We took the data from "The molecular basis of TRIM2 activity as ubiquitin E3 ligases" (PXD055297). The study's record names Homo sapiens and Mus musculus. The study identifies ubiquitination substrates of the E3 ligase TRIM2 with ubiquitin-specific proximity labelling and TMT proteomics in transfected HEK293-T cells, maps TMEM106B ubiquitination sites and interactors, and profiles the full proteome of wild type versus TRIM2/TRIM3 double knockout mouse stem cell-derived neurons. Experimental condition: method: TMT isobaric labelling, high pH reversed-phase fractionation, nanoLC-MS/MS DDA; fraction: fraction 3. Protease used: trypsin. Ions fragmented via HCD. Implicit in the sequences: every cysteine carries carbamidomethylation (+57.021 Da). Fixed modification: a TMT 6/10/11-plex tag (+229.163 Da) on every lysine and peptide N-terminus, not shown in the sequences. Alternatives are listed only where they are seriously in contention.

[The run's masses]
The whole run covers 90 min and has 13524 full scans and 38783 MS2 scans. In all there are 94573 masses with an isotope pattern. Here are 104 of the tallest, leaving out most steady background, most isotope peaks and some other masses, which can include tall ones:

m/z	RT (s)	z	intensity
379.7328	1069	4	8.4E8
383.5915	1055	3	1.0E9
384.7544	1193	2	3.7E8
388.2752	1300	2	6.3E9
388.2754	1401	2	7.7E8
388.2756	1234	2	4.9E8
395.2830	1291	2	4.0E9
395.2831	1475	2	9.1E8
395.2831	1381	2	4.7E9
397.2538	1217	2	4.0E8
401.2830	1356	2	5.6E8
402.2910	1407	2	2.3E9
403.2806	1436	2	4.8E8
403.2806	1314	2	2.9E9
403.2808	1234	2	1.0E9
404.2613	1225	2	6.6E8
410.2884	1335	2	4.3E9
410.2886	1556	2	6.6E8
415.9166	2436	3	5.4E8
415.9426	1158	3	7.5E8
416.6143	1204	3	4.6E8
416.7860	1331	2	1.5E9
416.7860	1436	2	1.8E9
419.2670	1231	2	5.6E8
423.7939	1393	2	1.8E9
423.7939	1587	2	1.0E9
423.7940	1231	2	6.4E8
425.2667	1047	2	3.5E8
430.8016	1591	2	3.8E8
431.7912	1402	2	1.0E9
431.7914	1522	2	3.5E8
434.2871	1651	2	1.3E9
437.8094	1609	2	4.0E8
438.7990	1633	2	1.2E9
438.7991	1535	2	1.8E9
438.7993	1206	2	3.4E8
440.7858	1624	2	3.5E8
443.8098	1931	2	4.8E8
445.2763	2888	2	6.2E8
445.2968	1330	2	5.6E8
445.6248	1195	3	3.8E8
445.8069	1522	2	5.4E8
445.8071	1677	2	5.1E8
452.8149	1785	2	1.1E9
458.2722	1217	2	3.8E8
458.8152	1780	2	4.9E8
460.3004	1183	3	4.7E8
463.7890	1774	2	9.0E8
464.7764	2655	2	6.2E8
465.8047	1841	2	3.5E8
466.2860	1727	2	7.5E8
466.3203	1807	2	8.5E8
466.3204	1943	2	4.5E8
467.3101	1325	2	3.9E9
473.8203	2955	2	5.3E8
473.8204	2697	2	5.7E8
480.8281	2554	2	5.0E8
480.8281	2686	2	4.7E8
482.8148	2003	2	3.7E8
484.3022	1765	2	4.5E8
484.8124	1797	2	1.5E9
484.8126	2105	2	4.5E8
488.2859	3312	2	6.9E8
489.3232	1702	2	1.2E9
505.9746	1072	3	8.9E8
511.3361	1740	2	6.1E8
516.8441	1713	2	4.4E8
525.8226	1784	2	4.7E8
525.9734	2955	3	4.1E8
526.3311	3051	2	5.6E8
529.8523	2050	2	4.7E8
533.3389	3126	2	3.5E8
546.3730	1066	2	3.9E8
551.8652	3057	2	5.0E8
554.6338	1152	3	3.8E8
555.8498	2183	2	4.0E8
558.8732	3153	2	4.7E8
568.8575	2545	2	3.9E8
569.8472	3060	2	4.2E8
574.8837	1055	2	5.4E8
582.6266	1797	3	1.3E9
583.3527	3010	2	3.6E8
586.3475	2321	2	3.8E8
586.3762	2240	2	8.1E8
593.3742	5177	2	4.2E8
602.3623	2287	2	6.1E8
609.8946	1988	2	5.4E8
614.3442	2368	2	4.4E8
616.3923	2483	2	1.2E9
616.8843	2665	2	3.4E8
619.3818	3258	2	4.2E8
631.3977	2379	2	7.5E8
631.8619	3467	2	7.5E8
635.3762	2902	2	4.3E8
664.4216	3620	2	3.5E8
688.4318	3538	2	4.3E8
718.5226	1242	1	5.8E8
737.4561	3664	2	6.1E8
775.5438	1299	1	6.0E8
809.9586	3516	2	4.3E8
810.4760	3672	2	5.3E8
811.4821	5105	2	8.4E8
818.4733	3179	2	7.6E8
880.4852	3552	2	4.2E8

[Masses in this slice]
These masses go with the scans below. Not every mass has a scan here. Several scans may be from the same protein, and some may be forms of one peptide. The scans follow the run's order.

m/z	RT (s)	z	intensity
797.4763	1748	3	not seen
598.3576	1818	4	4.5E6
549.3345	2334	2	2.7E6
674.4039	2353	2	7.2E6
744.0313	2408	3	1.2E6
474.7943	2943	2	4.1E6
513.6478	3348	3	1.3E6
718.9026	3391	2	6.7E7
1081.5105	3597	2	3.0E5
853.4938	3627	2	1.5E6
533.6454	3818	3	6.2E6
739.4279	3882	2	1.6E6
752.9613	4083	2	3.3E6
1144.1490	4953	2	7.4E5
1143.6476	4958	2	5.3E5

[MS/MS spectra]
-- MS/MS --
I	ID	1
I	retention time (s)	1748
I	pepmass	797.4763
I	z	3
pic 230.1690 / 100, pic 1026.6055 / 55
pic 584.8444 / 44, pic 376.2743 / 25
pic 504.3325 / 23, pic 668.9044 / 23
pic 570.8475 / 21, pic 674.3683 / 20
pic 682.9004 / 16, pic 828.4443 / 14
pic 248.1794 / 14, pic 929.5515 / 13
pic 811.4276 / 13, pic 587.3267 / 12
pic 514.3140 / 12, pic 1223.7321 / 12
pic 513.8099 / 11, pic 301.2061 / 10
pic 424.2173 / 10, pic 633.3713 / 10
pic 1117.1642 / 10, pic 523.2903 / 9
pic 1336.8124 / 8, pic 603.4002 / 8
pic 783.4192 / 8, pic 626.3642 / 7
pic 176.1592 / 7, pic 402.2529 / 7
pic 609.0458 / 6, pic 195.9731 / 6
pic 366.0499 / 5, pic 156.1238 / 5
Suggested sequence: ATGQSHKPVPPTQVQK [almost certain]
Identified fragments: 230.1690 -> tag ion; 301.2061 -> b1; 376.2743 -> y1; 402.2529 -> b2; 424.2173 -> int PPTQ; 504.3325 -> y2; 513.8099 -> y7^2; 514.3140 -> y7^2 M+1; 584.8444 -> b7^2; 587.3267 -> b4; 603.4002 -> y3; 633.3713 -> b8^2; 674.3683 -> b5; 682.9004 -> b9^2; 811.4276 -> b6; 929.5515 -> y6; 1026.6055 -> y7

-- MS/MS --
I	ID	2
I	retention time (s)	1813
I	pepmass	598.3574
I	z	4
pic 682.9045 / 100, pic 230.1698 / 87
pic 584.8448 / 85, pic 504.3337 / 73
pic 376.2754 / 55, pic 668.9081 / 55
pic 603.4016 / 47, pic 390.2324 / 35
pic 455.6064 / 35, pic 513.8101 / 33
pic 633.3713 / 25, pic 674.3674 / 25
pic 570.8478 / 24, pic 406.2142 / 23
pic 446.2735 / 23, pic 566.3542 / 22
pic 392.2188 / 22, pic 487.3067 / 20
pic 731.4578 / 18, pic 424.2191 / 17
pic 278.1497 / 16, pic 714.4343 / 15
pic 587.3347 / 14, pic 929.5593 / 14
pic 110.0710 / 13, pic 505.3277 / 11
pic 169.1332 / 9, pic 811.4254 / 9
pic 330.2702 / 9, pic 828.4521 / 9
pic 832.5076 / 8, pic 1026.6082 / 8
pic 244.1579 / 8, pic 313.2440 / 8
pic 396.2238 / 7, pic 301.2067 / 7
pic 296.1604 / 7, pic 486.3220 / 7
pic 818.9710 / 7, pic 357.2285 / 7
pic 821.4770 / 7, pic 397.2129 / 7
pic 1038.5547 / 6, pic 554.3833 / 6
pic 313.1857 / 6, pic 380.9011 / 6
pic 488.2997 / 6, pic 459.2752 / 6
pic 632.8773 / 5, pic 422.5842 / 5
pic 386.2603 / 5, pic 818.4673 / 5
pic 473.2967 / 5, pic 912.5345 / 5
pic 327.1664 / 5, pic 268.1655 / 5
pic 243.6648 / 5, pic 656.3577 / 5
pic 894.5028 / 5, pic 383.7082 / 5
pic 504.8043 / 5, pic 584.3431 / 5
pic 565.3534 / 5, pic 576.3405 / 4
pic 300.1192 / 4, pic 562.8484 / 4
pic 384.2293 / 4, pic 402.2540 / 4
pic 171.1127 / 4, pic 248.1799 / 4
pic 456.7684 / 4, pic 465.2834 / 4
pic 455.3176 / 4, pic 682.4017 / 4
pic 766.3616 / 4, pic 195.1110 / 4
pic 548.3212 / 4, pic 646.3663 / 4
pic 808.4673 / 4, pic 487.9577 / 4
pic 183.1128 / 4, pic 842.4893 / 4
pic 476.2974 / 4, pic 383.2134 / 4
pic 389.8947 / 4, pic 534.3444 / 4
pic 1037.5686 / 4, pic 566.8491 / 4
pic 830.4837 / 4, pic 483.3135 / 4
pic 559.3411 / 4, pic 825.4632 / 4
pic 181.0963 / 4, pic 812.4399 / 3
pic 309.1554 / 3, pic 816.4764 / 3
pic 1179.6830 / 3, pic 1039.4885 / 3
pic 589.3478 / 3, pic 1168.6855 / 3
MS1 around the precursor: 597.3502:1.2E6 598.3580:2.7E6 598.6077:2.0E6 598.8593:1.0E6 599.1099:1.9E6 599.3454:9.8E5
The same neutral mass as scan 1, at another charge. Shared peaks include that scan's b8^2, b9^2, y1, y2, y3, y6, y7 and y7^2.
Suggested sequence: ATGQSHKPVPPTQVQK [almost certain]
Identified fragments: 110.0710 -> imm(H); 195.1110 -> int PP; 230.1698 -> tag ion; 244.1579 -> y2-NH3^2; 278.1497 -> int PPT-H2O; 296.1604 -> int PPT; 301.2067 -> b1; 309.1554 -> int PTQ-H2O; 327.1664 -> int PTQ; 376.2754 -> y1; 390.2324 -> b7^3; 397.2129 -> b6-H2O^2; 402.2540 -> b2; 406.2142 -> b6^2; 422.5842 -> b8^3; 424.2191 -> int PPTQ; 455.3176 -> int KP; 455.6064 -> b9^3; 456.7684 -> y6-NH3^2; 459.2752 -> b3; 465.2834 -> y6^2; 486.3220 -> y2-H2O; 487.3067 -> y2-NH3; 487.9577 -> b10^3; 504.3337 -> y2; 504.8043 -> y7-H2O^2; 513.8101 -> y7^2; 554.3833 -> int KPV; 559.3411 -> a4; 584.8448 -> b7^2; 587.3347 -> b4; 603.4016 -> y3; 633.3713 -> b8^2; 656.3577 -> b5-H2O; 674.3674 -> b5; 682.9045 -> b9^2; 714.4343 -> y4-NH3; 731.4578 -> y4; 811.4254 -> b6; 821.4770 -> b12-H2O^2; 830.4837 -> b12^2; 832.5076 -> y5; 894.5028 -> b13^2; 912.5345 -> y6-NH3; 929.5593 -> y6; 1026.6082 -> y7; 1168.6855 -> b7

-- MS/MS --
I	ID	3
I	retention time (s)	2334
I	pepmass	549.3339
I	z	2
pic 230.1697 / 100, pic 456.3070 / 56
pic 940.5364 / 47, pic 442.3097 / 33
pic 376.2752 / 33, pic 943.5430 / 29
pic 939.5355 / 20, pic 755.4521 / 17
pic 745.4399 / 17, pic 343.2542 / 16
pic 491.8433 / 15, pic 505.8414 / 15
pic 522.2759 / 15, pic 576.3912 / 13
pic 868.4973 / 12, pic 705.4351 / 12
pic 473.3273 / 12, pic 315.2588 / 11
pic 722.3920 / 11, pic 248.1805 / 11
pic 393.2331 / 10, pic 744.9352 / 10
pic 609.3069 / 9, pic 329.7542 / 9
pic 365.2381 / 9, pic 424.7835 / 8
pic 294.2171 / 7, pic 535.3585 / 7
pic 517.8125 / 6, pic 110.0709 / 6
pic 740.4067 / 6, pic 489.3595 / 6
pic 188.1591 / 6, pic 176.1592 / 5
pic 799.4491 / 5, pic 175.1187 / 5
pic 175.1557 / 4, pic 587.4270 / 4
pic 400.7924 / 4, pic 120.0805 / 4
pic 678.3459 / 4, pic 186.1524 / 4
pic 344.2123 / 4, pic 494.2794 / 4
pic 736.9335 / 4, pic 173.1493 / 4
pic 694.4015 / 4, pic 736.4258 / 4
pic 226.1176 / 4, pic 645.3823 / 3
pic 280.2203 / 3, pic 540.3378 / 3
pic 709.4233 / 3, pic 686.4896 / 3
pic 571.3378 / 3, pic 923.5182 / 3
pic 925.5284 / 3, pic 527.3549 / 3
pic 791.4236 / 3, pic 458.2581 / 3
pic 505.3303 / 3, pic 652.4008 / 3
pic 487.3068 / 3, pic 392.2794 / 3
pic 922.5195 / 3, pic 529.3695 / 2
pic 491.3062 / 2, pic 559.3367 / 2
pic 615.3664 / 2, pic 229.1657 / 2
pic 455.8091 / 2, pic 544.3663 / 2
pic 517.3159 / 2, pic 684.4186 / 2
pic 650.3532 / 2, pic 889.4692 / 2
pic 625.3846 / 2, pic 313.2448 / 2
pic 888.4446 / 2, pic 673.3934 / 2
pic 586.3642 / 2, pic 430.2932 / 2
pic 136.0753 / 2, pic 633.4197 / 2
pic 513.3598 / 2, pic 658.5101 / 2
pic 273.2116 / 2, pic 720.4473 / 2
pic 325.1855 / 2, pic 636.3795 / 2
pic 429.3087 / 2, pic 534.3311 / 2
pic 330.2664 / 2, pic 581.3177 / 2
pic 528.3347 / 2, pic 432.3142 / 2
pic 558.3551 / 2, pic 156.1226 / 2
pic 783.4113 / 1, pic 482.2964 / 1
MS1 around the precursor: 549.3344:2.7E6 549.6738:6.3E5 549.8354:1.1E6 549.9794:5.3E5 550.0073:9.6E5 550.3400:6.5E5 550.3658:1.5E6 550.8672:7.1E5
Suggested sequence: no reliable match

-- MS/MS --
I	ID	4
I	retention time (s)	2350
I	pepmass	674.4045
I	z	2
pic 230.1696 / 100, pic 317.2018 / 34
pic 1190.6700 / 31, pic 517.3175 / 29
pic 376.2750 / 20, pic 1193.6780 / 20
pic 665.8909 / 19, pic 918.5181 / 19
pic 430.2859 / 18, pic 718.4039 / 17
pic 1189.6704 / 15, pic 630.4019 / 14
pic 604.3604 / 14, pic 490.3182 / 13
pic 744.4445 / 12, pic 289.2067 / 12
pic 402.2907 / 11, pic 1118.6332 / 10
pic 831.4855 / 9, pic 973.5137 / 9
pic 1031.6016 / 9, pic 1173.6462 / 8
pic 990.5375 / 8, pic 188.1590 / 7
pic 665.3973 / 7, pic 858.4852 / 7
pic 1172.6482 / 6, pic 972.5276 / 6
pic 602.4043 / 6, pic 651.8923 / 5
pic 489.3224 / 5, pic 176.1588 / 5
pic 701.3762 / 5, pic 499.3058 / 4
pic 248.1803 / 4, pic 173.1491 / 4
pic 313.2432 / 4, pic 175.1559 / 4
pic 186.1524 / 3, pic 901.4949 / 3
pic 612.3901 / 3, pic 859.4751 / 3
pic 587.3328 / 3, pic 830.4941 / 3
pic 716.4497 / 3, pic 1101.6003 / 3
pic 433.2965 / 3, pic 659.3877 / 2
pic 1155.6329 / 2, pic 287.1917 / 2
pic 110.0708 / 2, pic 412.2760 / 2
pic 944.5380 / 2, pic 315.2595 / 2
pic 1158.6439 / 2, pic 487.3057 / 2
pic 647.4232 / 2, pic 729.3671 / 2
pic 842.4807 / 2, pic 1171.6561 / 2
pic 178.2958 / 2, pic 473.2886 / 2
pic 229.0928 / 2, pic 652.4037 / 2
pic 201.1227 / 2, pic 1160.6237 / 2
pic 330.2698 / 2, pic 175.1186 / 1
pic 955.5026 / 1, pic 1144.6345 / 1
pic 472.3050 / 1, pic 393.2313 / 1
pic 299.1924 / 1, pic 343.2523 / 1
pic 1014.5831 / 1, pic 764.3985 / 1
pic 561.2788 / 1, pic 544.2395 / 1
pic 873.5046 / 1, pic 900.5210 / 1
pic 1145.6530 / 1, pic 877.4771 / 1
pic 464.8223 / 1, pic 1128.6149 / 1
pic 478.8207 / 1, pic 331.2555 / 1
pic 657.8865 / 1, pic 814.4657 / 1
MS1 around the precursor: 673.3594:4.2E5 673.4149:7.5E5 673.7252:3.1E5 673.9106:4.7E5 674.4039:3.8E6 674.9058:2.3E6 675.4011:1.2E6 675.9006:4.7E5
Suggested sequence: SLSLNNNK [almost certain]
Identified fragments: 201.1227 -> int LS; 229.0928 -> int NN; 230.1696 -> tag ion; 289.2067 -> a1; 317.2018 -> b1; 376.2750 -> y1; 402.2907 -> a2; 412.2760 -> b2-H2O; 430.2859 -> b2; 472.3050 -> y2-H2O; 473.2886 -> y2-NH3; 489.3224 -> a3; 490.3182 -> y2; 499.3058 -> b3-H2O; 517.3175 -> b3; 587.3328 -> y3-NH3; 602.4043 -> a4; 604.3604 -> y3; 612.3901 -> b4-H2O; 630.4019 -> b4; 665.3973 -> prec-H2O^2; 665.8909 -> prec-NH3^2; 701.3762 -> y4-NH3; 716.4497 -> a5; 718.4039 -> y4; 744.4445 -> b5; 814.4657 -> y5-NH3; 830.4941 -> a6; 831.4855 -> y5; 858.4852 -> b6; 901.4949 -> y6-NH3; 918.5181 -> y6; 944.5380 -> a7; 955.5026 -> b7-NH3; 972.5276 -> b7; 1014.5831 -> y7-NH3; 1031.6016 -> y7

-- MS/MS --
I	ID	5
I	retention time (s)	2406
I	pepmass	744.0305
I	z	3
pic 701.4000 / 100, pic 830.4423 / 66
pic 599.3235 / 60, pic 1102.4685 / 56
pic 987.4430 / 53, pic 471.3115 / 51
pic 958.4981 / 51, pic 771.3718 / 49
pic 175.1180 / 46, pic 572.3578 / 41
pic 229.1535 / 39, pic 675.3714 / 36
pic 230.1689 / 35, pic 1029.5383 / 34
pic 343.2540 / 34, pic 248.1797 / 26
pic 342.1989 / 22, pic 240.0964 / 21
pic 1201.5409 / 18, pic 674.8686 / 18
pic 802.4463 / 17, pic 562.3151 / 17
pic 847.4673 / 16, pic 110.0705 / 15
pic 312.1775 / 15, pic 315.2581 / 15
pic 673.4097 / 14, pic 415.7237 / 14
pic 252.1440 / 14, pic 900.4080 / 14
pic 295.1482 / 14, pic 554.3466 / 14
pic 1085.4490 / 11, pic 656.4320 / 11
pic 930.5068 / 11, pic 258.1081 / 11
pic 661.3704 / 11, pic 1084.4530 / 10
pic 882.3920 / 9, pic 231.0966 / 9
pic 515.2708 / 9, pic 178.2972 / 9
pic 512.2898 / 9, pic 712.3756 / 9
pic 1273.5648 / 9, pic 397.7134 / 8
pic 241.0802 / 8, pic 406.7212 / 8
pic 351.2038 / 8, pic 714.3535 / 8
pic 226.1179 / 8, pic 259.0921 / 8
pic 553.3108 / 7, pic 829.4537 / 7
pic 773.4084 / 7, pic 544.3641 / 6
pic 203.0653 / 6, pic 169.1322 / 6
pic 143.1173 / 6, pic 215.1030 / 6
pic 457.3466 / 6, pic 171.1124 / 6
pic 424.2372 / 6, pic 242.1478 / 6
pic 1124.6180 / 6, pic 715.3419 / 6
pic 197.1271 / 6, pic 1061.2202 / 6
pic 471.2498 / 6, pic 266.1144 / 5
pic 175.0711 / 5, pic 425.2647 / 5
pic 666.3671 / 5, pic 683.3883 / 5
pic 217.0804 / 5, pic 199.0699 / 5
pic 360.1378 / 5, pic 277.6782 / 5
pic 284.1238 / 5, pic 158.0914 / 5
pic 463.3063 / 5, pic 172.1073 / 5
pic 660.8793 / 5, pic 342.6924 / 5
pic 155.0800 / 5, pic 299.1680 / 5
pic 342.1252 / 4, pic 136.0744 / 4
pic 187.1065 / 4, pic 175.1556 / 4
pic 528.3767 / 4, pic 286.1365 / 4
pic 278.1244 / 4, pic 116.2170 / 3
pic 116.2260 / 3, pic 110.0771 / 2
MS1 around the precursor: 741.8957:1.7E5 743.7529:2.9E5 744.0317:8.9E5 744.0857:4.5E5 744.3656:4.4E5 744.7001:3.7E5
Suggested sequence: LQTEEQAVDSEGDSSLHR [almost certain]
Identified fragments: 110.0705 -> imm(H); 143.1173 -> int AV-CO; 158.0914 -> y1-NH3; 171.1124 -> int AV; 175.0711 -> int SS; 175.1180 -> y1; 187.1065 -> int VD-CO; 199.0699 -> int SE-H2O; 203.0653 -> int DS; 215.1030 -> int VD; 217.0804 -> int SE; 230.1689 -> tag ion; 231.0966 -> int TE; 240.0964 -> int EQ-H2O; 241.0802 -> int EE-H2O; 258.1081 -> int EQ; 259.0921 -> int EE; 286.1365 -> int AVD; 295.1482 -> y2-NH3; 299.1680 -> int QAV; 312.1775 -> y2; 315.2581 -> a1; 342.1252 -> int TEE-H2O; 343.2540 -> b1; 360.1378 -> int TEE; 425.2647 -> y3; 471.3115 -> b2; 512.2898 -> y4; 544.3641 -> a3; 554.3466 -> b3-H2O; 572.3578 -> b3; 599.3235 -> y5; 673.4097 -> a4; 683.3883 -> b4-H2O; 701.4000 -> b4; 714.3535 -> y6; 771.3718 -> y7; 802.4463 -> a5; 830.4423 -> b5; 900.4080 -> y8; 930.5068 -> a6; 958.4981 -> b6; 987.4430 -> y9; 1029.5383 -> b7; 1084.4530 -> y10-H2O; 1085.4490 -> y10-NH3; 1102.4685 -> y10; 1201.5409 -> y11

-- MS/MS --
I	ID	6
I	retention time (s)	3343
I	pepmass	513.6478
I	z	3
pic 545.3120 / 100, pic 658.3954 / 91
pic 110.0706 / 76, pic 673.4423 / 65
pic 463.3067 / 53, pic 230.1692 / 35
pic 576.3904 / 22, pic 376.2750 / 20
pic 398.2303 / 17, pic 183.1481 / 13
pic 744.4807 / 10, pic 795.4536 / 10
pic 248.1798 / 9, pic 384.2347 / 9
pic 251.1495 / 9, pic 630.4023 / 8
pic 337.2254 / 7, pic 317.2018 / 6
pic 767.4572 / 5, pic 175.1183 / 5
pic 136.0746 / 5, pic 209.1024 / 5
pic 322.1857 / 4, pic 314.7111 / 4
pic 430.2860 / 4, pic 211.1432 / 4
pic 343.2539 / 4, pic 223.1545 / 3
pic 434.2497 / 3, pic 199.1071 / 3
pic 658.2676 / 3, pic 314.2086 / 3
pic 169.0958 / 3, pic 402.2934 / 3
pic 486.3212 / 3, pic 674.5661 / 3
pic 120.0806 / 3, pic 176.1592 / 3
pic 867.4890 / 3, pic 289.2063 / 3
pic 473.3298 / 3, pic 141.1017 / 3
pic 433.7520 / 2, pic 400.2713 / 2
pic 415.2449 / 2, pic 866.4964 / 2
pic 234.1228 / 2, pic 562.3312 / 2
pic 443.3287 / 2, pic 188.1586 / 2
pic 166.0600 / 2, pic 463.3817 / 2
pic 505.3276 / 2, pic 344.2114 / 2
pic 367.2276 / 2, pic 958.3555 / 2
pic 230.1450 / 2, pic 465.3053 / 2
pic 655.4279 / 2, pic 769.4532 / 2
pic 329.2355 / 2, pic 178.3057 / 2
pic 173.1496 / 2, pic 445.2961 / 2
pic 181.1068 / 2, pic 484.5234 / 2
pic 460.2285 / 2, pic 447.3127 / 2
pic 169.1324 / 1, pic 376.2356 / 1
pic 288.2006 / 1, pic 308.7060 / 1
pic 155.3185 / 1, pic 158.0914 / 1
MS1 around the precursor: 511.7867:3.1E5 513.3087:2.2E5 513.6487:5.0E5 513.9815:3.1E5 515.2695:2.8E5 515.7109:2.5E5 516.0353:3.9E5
Suggested sequence: SIDLHAPLSK [almost certain]
Identified fragments: 110.0706 -> imm(H); 141.1017 -> int AP-CO; 169.0958 -> int AP; 181.1068 -> int HA-CO; 183.1481 -> int PL-CO; 209.1024 -> int HA; 211.1432 -> int PL; 223.1545 -> y2-H2O^2; 230.1692 -> tag ion; 251.1495 -> int LH; 289.2063 -> a1; 317.2018 -> b1; 322.1857 -> int LHA; 337.2254 -> y4^2; 376.2750 -> y1; 398.2303 -> b5^2; 402.2934 -> a2; 430.2860 -> b2; 433.7520 -> b6^2; 445.2961 -> y2-H2O; 463.3067 -> y2; 545.3120 -> b3; 576.3904 -> y3; 630.4023 -> a4; 655.4279 -> y4-H2O; 658.3954 -> b4; 673.4423 -> y4; 744.4807 -> y5; 767.4572 -> a5; 795.4536 -> b5; 866.4964 -> b6

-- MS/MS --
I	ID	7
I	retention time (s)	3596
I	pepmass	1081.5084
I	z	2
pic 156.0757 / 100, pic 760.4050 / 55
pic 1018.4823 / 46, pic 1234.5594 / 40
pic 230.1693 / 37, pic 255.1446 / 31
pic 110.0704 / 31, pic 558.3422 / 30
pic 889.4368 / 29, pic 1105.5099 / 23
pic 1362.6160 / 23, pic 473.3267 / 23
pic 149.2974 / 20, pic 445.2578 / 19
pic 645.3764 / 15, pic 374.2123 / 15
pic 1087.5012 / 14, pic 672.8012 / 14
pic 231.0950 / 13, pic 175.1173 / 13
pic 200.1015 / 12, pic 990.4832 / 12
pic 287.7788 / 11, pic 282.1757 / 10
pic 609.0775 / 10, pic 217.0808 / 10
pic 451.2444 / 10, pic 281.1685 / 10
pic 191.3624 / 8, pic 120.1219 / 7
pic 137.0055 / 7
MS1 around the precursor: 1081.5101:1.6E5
Suggested sequence: TNISDEESEQATEMLVH [almost certain]
Identified fragments: 110.0704 -> imm(H); 156.0757 -> y1; 200.1015 -> int QA; 217.0808 -> int ES; 230.1693 -> tag ion; 231.0950 -> int TE; 255.1446 -> y2; 445.2578 -> b2; 558.3422 -> b3; 645.3764 -> b4; 760.4050 -> b5; 889.4368 -> b6; 990.4832 -> a7; 1018.4823 -> b7; 1087.5012 -> b8-H2O; 1105.5099 -> b8; 1234.5594 -> b9; 1362.6160 -> b10

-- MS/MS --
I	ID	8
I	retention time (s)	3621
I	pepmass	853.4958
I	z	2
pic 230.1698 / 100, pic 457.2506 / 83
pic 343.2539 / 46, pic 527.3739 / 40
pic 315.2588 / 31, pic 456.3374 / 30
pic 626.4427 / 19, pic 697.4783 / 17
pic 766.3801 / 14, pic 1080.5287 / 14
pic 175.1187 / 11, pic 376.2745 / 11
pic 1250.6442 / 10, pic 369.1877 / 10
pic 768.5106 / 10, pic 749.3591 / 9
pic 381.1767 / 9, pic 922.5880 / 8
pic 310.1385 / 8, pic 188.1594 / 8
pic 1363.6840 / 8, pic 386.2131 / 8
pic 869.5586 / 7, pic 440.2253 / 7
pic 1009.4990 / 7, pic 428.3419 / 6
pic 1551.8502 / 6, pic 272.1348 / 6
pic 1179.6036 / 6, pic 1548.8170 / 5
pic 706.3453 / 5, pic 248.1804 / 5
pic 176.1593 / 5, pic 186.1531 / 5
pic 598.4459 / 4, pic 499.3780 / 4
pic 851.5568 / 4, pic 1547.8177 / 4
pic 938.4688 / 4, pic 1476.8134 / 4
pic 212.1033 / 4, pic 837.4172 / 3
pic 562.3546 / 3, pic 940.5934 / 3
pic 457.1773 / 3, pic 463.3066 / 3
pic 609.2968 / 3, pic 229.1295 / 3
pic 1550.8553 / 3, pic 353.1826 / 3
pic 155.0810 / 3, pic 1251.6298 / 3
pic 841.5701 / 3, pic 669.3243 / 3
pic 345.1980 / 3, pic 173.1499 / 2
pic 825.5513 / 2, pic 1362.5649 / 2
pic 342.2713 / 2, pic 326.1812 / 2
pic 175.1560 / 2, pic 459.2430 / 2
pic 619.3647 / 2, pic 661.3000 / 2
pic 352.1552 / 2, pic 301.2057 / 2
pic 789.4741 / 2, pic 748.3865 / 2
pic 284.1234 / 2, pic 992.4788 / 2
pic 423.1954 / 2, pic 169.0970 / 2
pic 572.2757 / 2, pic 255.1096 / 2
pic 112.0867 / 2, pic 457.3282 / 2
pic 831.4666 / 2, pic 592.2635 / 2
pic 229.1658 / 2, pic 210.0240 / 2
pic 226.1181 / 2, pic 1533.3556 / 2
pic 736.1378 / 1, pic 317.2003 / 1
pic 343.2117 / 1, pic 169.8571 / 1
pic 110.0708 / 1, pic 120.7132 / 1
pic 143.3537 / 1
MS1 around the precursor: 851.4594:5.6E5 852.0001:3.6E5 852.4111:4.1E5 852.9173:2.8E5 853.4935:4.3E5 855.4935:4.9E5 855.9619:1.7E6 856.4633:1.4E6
Suggested sequence: LLAVAATAPPDAPNR [almost certain]
Identified fragments: 112.0867 -> imm(R-NH3); 169.0970 -> int AP; 175.1187 -> y1; 212.1033 -> int PN; 230.1698 -> tag ion; 272.1348 -> y2-NH3; 284.1234 -> int PDA; 310.1385 -> int PPD; 315.2588 -> a1; 343.2539 -> b1; 369.1877 -> y3-NH3; 381.1767 -> int APPD; 386.2131 -> y3; 428.3419 -> a2; 440.2253 -> y4-NH3; 456.3374 -> b2; 457.2506 -> y4; 499.3780 -> a3; 527.3739 -> b3; 572.2757 -> y5; 598.4459 -> a4; 626.4427 -> b4; 669.3243 -> y6; 697.4783 -> b5; 749.3591 -> y7-NH3; 766.3801 -> y7; 768.5106 -> b6; 837.4172 -> y8; 841.5701 -> a7; 851.5568 -> b7-H2O; 869.5586 -> b7; 922.5880 -> b8-H2O; 938.4688 -> y9; 940.5934 -> b8; 992.4788 -> y10-NH3; 1009.4990 -> y10; 1080.5287 -> y11; 1179.6036 -> y12; 1250.6442 -> y13

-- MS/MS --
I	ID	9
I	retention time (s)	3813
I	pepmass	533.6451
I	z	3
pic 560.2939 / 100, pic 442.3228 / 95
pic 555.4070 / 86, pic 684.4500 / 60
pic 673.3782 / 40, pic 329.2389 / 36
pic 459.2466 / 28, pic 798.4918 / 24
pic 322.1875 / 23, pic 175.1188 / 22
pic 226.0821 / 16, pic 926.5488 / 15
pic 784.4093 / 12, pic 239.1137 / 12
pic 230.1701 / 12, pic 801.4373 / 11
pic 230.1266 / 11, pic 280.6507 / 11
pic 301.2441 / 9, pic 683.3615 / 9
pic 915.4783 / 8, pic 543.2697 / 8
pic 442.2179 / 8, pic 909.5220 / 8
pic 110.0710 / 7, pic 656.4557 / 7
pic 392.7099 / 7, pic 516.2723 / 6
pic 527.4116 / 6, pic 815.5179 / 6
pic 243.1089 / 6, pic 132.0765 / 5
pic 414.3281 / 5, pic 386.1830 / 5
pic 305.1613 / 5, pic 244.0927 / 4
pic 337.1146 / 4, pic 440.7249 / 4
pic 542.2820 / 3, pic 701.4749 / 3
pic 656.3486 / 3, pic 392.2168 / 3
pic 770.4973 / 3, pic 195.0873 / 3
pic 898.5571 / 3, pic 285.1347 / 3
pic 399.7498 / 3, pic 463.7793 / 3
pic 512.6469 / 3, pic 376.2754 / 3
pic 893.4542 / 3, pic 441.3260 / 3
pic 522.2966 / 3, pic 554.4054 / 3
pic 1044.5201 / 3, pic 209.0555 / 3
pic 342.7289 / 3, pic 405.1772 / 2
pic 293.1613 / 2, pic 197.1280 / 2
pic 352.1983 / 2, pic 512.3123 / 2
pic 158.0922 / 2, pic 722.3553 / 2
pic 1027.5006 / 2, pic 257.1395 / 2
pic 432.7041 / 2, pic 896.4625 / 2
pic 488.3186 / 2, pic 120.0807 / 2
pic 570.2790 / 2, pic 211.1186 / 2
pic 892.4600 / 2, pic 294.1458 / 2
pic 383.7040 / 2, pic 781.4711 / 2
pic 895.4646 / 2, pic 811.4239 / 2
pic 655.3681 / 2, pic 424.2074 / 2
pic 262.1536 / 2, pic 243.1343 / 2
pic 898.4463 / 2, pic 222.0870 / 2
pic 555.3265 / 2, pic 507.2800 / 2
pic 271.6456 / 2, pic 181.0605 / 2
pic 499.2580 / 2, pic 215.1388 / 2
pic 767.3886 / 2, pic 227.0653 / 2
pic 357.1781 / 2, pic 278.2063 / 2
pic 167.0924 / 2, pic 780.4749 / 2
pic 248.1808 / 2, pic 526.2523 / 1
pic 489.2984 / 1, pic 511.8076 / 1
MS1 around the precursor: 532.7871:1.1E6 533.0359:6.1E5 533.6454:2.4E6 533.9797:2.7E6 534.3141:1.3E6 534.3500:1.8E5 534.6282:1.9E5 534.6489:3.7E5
Suggested sequence: VLLENQITHFR [almost certain]
Identified fragments: 110.0710 -> imm(H); 120.0807 -> imm(F); 158.0922 -> y1-NH3; 175.1188 -> y1; 197.1280 -> int IT-H2O; 211.1186 -> int TH-CO; 215.1388 -> int IT; 226.0821 -> int EN-H2O; 230.1266 -> y3^2; 230.1701 -> tag ion; 239.1137 -> int TH; 243.1089 -> int NQ; 243.1343 -> int LE; 244.0927 -> int EN; 257.1395 -> int HF-CO; 271.6456 -> y4-H2O^2; 280.6507 -> y4^2; 285.1347 -> int HF; 301.2441 -> a1; 305.1613 -> y2-NH3; 322.1875 -> y2; 329.2389 -> b1; 352.1983 -> int ITH; 357.1781 -> int LEN; 386.1830 -> int THF; 392.2168 -> y6-H2O^2; 392.7099 -> y6-NH3^2; 414.3281 -> a2; 442.2179 -> y3-NH3; 442.3228 -> b2; 459.2466 -> y3; 527.4116 -> a3; 542.2820 -> y4-H2O; 543.2697 -> y4-NH3; 555.4070 -> b3; 560.2939 -> y4; 655.3681 -> y5-H2O; 656.3486 -> y5-NH3; 656.4557 -> a4; 673.3782 -> y5; 684.4500 -> b4; 770.4973 -> a5; 780.4749 -> b5-H2O; 781.4711 -> b5-NH3; 784.4093 -> y6-NH3; 798.4918 -> b5; 801.4373 -> y6; 898.4463 -> y7-NH3; 898.5571 -> a6; 909.5220 -> b6-NH3; 915.4783 -> y7; 926.5488 -> b6; 1027.5006 -> y8-NH3; 1044.5201 -> y8

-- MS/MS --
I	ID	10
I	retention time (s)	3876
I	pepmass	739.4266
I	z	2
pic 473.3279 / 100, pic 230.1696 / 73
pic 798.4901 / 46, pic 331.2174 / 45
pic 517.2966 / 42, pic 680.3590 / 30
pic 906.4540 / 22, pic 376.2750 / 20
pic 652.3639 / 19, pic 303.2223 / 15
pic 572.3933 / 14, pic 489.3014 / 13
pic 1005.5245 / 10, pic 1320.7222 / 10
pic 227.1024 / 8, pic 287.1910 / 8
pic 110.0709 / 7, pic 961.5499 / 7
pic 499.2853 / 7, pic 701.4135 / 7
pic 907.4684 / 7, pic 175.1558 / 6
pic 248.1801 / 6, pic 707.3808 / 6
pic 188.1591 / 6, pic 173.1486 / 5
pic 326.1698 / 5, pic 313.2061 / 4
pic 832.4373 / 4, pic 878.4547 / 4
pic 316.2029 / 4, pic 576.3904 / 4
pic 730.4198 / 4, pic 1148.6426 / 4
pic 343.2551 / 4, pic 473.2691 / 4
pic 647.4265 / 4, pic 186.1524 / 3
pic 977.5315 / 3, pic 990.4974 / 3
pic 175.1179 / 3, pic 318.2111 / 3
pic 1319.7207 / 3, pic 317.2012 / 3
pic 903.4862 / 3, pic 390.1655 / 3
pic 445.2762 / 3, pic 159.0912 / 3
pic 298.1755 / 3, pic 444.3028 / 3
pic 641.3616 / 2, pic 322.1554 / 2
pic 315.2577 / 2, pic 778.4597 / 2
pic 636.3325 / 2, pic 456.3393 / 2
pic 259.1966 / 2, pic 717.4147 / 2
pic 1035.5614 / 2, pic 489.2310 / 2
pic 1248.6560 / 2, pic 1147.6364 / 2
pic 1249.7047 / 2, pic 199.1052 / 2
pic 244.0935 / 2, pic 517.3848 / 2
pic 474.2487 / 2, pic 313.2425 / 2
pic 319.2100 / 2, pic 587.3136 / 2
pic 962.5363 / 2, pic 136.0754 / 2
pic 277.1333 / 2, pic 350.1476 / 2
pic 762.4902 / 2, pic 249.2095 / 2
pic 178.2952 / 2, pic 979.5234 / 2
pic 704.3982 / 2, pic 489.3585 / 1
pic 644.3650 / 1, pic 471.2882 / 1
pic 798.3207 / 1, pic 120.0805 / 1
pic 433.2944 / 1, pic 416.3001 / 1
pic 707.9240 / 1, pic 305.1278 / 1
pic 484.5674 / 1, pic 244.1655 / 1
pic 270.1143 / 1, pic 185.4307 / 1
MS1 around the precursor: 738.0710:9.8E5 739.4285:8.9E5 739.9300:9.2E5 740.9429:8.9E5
Suggested sequence: TWYPEVPK [almost certain]
Identified fragments: 136.0754 -> imm(Y); 159.0912 -> imm(W); 199.1052 -> int PE-CO; 227.1024 -> int PE; 230.1696 -> tag ion; 303.2223 -> a1; 322.1554 -> int WY-CO; 326.1698 -> int PEV; 331.2174 -> b1; 350.1476 -> int WY; 376.2750 -> y1; 390.1655 -> int YPE; 473.3279 -> y2; 489.2310 -> int YPEV; 489.3014 -> a2; 499.2853 -> b2-H2O; 517.2966 -> b2; 572.3933 -> y3; 652.3639 -> a3; 680.3590 -> b3; 730.4198 -> prec-H2O^2; 798.4901 -> y5; 878.4547 -> a5; 906.4540 -> b5; 961.5499 -> y6; 977.5315 -> a6; 1005.5245 -> b6; 1147.6364 -> y7
Probable co-eluting peptide: TLQEMASLK, 2+, precursor 739.93. Ions: 444.3028 -> b2; 489.3585 -> y2; 576.3904 -> y3; 647.4265 -> y4; 832.4373 -> b5; 1035.5614 -> y7

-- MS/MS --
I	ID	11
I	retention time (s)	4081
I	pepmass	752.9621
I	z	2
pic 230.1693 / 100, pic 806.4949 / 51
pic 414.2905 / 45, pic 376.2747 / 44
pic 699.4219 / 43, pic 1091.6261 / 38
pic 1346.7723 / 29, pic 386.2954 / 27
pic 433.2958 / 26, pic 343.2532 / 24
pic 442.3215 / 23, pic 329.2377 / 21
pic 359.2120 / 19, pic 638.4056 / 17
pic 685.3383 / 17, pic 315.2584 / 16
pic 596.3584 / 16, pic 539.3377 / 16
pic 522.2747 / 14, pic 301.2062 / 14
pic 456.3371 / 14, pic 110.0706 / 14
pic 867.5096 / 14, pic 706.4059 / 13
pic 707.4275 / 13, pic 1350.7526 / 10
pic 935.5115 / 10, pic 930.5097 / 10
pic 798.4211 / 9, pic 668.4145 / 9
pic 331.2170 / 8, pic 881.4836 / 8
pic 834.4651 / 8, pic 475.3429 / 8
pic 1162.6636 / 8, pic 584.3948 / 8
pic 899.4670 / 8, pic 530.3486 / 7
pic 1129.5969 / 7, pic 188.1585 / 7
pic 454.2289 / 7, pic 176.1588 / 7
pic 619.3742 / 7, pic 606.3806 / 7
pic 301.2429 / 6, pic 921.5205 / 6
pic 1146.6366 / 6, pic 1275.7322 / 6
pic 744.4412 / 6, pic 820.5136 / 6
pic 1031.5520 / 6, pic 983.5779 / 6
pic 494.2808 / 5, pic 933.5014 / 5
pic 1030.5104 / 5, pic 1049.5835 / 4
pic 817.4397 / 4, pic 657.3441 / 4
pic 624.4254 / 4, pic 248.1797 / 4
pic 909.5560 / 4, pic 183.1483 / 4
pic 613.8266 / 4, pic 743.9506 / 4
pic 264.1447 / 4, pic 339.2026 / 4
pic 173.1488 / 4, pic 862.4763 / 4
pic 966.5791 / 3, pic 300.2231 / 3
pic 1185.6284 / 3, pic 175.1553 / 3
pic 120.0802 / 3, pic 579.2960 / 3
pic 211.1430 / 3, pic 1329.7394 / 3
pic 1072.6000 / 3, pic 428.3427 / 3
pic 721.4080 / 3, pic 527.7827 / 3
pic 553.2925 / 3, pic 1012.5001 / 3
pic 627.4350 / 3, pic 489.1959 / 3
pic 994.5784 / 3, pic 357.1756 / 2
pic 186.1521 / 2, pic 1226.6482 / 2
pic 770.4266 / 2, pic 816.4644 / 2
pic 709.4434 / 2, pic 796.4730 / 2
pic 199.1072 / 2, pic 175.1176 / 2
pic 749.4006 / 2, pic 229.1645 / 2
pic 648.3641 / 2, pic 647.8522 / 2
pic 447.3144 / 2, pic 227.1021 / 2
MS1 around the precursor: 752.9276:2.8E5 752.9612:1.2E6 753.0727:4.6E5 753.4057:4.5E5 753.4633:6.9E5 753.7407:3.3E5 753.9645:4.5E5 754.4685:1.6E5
Suggested sequence: ILQDPIYGK [almost certain]
Identified fragments: 230.1693 -> tag ion; 315.2584 -> a1; 343.2532 -> b1; 357.1756 -> int LQD; 376.2747 -> y1; 428.3427 -> a2; 433.2958 -> y2; 454.2289 -> int LQDP; 456.3371 -> b2; 584.3948 -> b3; 596.3584 -> y3; 699.4219 -> b4; 709.4434 -> y4; 743.9506 -> prec-H2O^2; 744.4412 -> prec-NH3^2; 796.4730 -> b5; 806.4949 -> y5; 909.5560 -> b6; 921.5205 -> y6; 1049.5835 -> y7; 1162.6636 -> y8

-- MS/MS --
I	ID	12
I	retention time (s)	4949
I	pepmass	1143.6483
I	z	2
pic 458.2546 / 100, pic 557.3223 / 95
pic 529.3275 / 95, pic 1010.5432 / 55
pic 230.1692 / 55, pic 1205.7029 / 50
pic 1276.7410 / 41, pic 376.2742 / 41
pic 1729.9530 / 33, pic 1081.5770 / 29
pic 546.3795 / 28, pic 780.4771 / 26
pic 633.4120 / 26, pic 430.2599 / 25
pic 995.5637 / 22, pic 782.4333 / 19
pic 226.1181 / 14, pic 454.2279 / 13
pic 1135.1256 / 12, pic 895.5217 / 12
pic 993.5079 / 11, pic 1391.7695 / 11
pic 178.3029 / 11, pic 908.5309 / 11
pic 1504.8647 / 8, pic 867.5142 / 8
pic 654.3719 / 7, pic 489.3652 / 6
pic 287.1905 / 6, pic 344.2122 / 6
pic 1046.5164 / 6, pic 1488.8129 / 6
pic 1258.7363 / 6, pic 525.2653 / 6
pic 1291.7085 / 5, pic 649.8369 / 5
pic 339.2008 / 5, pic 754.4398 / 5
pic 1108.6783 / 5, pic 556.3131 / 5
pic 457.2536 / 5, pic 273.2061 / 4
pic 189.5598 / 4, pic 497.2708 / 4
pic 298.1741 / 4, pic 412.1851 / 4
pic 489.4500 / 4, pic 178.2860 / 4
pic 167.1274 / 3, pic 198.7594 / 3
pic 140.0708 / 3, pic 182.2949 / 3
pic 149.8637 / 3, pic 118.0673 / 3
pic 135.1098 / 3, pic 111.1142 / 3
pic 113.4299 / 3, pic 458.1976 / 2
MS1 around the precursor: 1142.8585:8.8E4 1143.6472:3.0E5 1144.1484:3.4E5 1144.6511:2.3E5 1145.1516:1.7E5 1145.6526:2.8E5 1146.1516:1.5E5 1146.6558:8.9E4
Suggested sequence: GGNVPQLDAPISQFSGLK [almost certain]
Identified fragments: 226.1181 -> int PQ; 230.1692 -> tag ion; 287.1905 -> b1; 298.1741 -> int PIS; 339.2008 -> int PQL; 344.2122 -> b2; 376.2742 -> y1; 430.2599 -> a3; 454.2279 -> int PQLD; 458.2546 -> b3; 525.2653 -> int PQLDA; 529.3275 -> a4; 546.3795 -> y3; 557.3223 -> b4; 633.4120 -> y4; 654.3719 -> b5; 754.4398 -> a6; 780.4771 -> y5; 782.4333 -> b6; 895.5217 -> b7; 908.5309 -> y6; 993.5079 -> b8-NH3; 995.5637 -> y7; 1010.5432 -> b8; 1081.5770 -> b9; 1135.1256 -> prec-NH3^2; 1205.7029 -> y9; 1258.7363 -> y10-H2O; 1276.7410 -> y10; 1291.7085 -> b11; 1391.7695 -> y11; 1488.8129 -> b13-H2O; 1504.8647 -> y12; 1729.9530 -> y14

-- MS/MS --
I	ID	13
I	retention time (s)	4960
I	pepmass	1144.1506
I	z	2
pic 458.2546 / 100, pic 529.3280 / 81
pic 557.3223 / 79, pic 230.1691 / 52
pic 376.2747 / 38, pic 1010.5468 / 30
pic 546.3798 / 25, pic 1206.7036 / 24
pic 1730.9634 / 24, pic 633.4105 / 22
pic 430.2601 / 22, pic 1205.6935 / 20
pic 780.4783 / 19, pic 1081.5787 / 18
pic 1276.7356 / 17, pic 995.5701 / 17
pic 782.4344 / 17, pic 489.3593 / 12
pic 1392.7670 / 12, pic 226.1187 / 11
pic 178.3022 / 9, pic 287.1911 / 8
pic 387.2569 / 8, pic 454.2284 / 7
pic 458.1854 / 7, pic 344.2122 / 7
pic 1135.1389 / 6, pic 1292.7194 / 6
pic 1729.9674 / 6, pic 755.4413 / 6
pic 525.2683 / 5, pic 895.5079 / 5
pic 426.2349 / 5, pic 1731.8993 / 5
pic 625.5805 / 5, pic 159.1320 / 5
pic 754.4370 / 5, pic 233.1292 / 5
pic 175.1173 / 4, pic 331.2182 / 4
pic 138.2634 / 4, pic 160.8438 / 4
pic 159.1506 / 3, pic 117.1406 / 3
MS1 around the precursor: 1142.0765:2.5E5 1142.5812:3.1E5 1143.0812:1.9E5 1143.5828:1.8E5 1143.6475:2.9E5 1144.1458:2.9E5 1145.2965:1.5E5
Suggested sequence: GGNVPQLDAPISQFSGLK isolated at M+1 [almost certain]
Identified fragments: 226.1187 -> int PQ; 230.1691 -> tag ion; 287.1911 -> b1; 344.2122 -> b2; 376.2747 -> y1; 426.2349 -> int PISQ; 430.2601 -> a3; 454.2284 -> int PQLD; 458.2546 -> b3; 489.3593 -> y2; 525.2683 -> int PQLDA; 529.3280 -> a4; 546.3798 -> y3; 557.3223 -> b4; 633.4105 -> y4; 754.4370 -> a6; 755.4413 -> a6 M+1; 780.4783 -> y5; 782.4344 -> b6; 895.5079 -> b7; 995.5701 -> y7; 1010.5468 -> b8; 1081.5787 -> b9; 1135.1389 -> prec-NH3^2; 1205.6935 -> y9; 1206.7036 -> y9 M+1; 1276.7356 -> y10; 1729.9674 -> y14; 1730.9634 -> y14 M+1

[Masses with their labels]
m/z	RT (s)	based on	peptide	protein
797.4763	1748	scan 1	ATGQSHKPVPPTQVQK	Cadps
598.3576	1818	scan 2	ATGQSHKPVPPTQVQK	Cadps
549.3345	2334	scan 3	no label	-
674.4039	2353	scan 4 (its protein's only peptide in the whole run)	SLSLNNNK	Lrrc57 (rests on one peptide)
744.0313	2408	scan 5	LQTEEQAVDSEGDSSLHR	Tmem175
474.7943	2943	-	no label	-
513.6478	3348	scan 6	SIDLHAPLSK	Tmem175
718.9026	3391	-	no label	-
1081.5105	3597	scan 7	TNISDEESEQATEMLVH	Vcl
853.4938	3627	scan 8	LLAVAATAPPDAPNR	Vcl
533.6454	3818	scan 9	VLLENQITHFR	Cadps
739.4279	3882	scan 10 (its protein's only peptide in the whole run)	TWYPEVPK	C4BPA (rests on one peptide)
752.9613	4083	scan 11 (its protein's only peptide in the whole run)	ILQDPIYGK	Vps8 (rests on one peptide)
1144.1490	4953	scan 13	GGNVPQLDAPISQFSGLK isolated at M+1	Cadps
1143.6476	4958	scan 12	GGNVPQLDAPISQFSGLK	Cadps

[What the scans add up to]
- Scans 1, 2, 9, 12 and 13: 3 peptides of Calcium-dependent secretion activator 1 (Cadps, Q80TJ1). These scans cover residues 620-635, 640-657 and 790-800 of its 1355 residues.
- Scans 5 and 6: 2 peptides of Endosomal/lysosomal proton channel TMEM175 (Tmem175, Q9CXY1). These scans cover residues 4-21 and 246-255 of its 499 residues.
- Scans 7 and 8: 2 peptides of Vinculin (Vcl, Q64727). These scans cover residues 608-622 and 1009-1025 of its 1066 residues.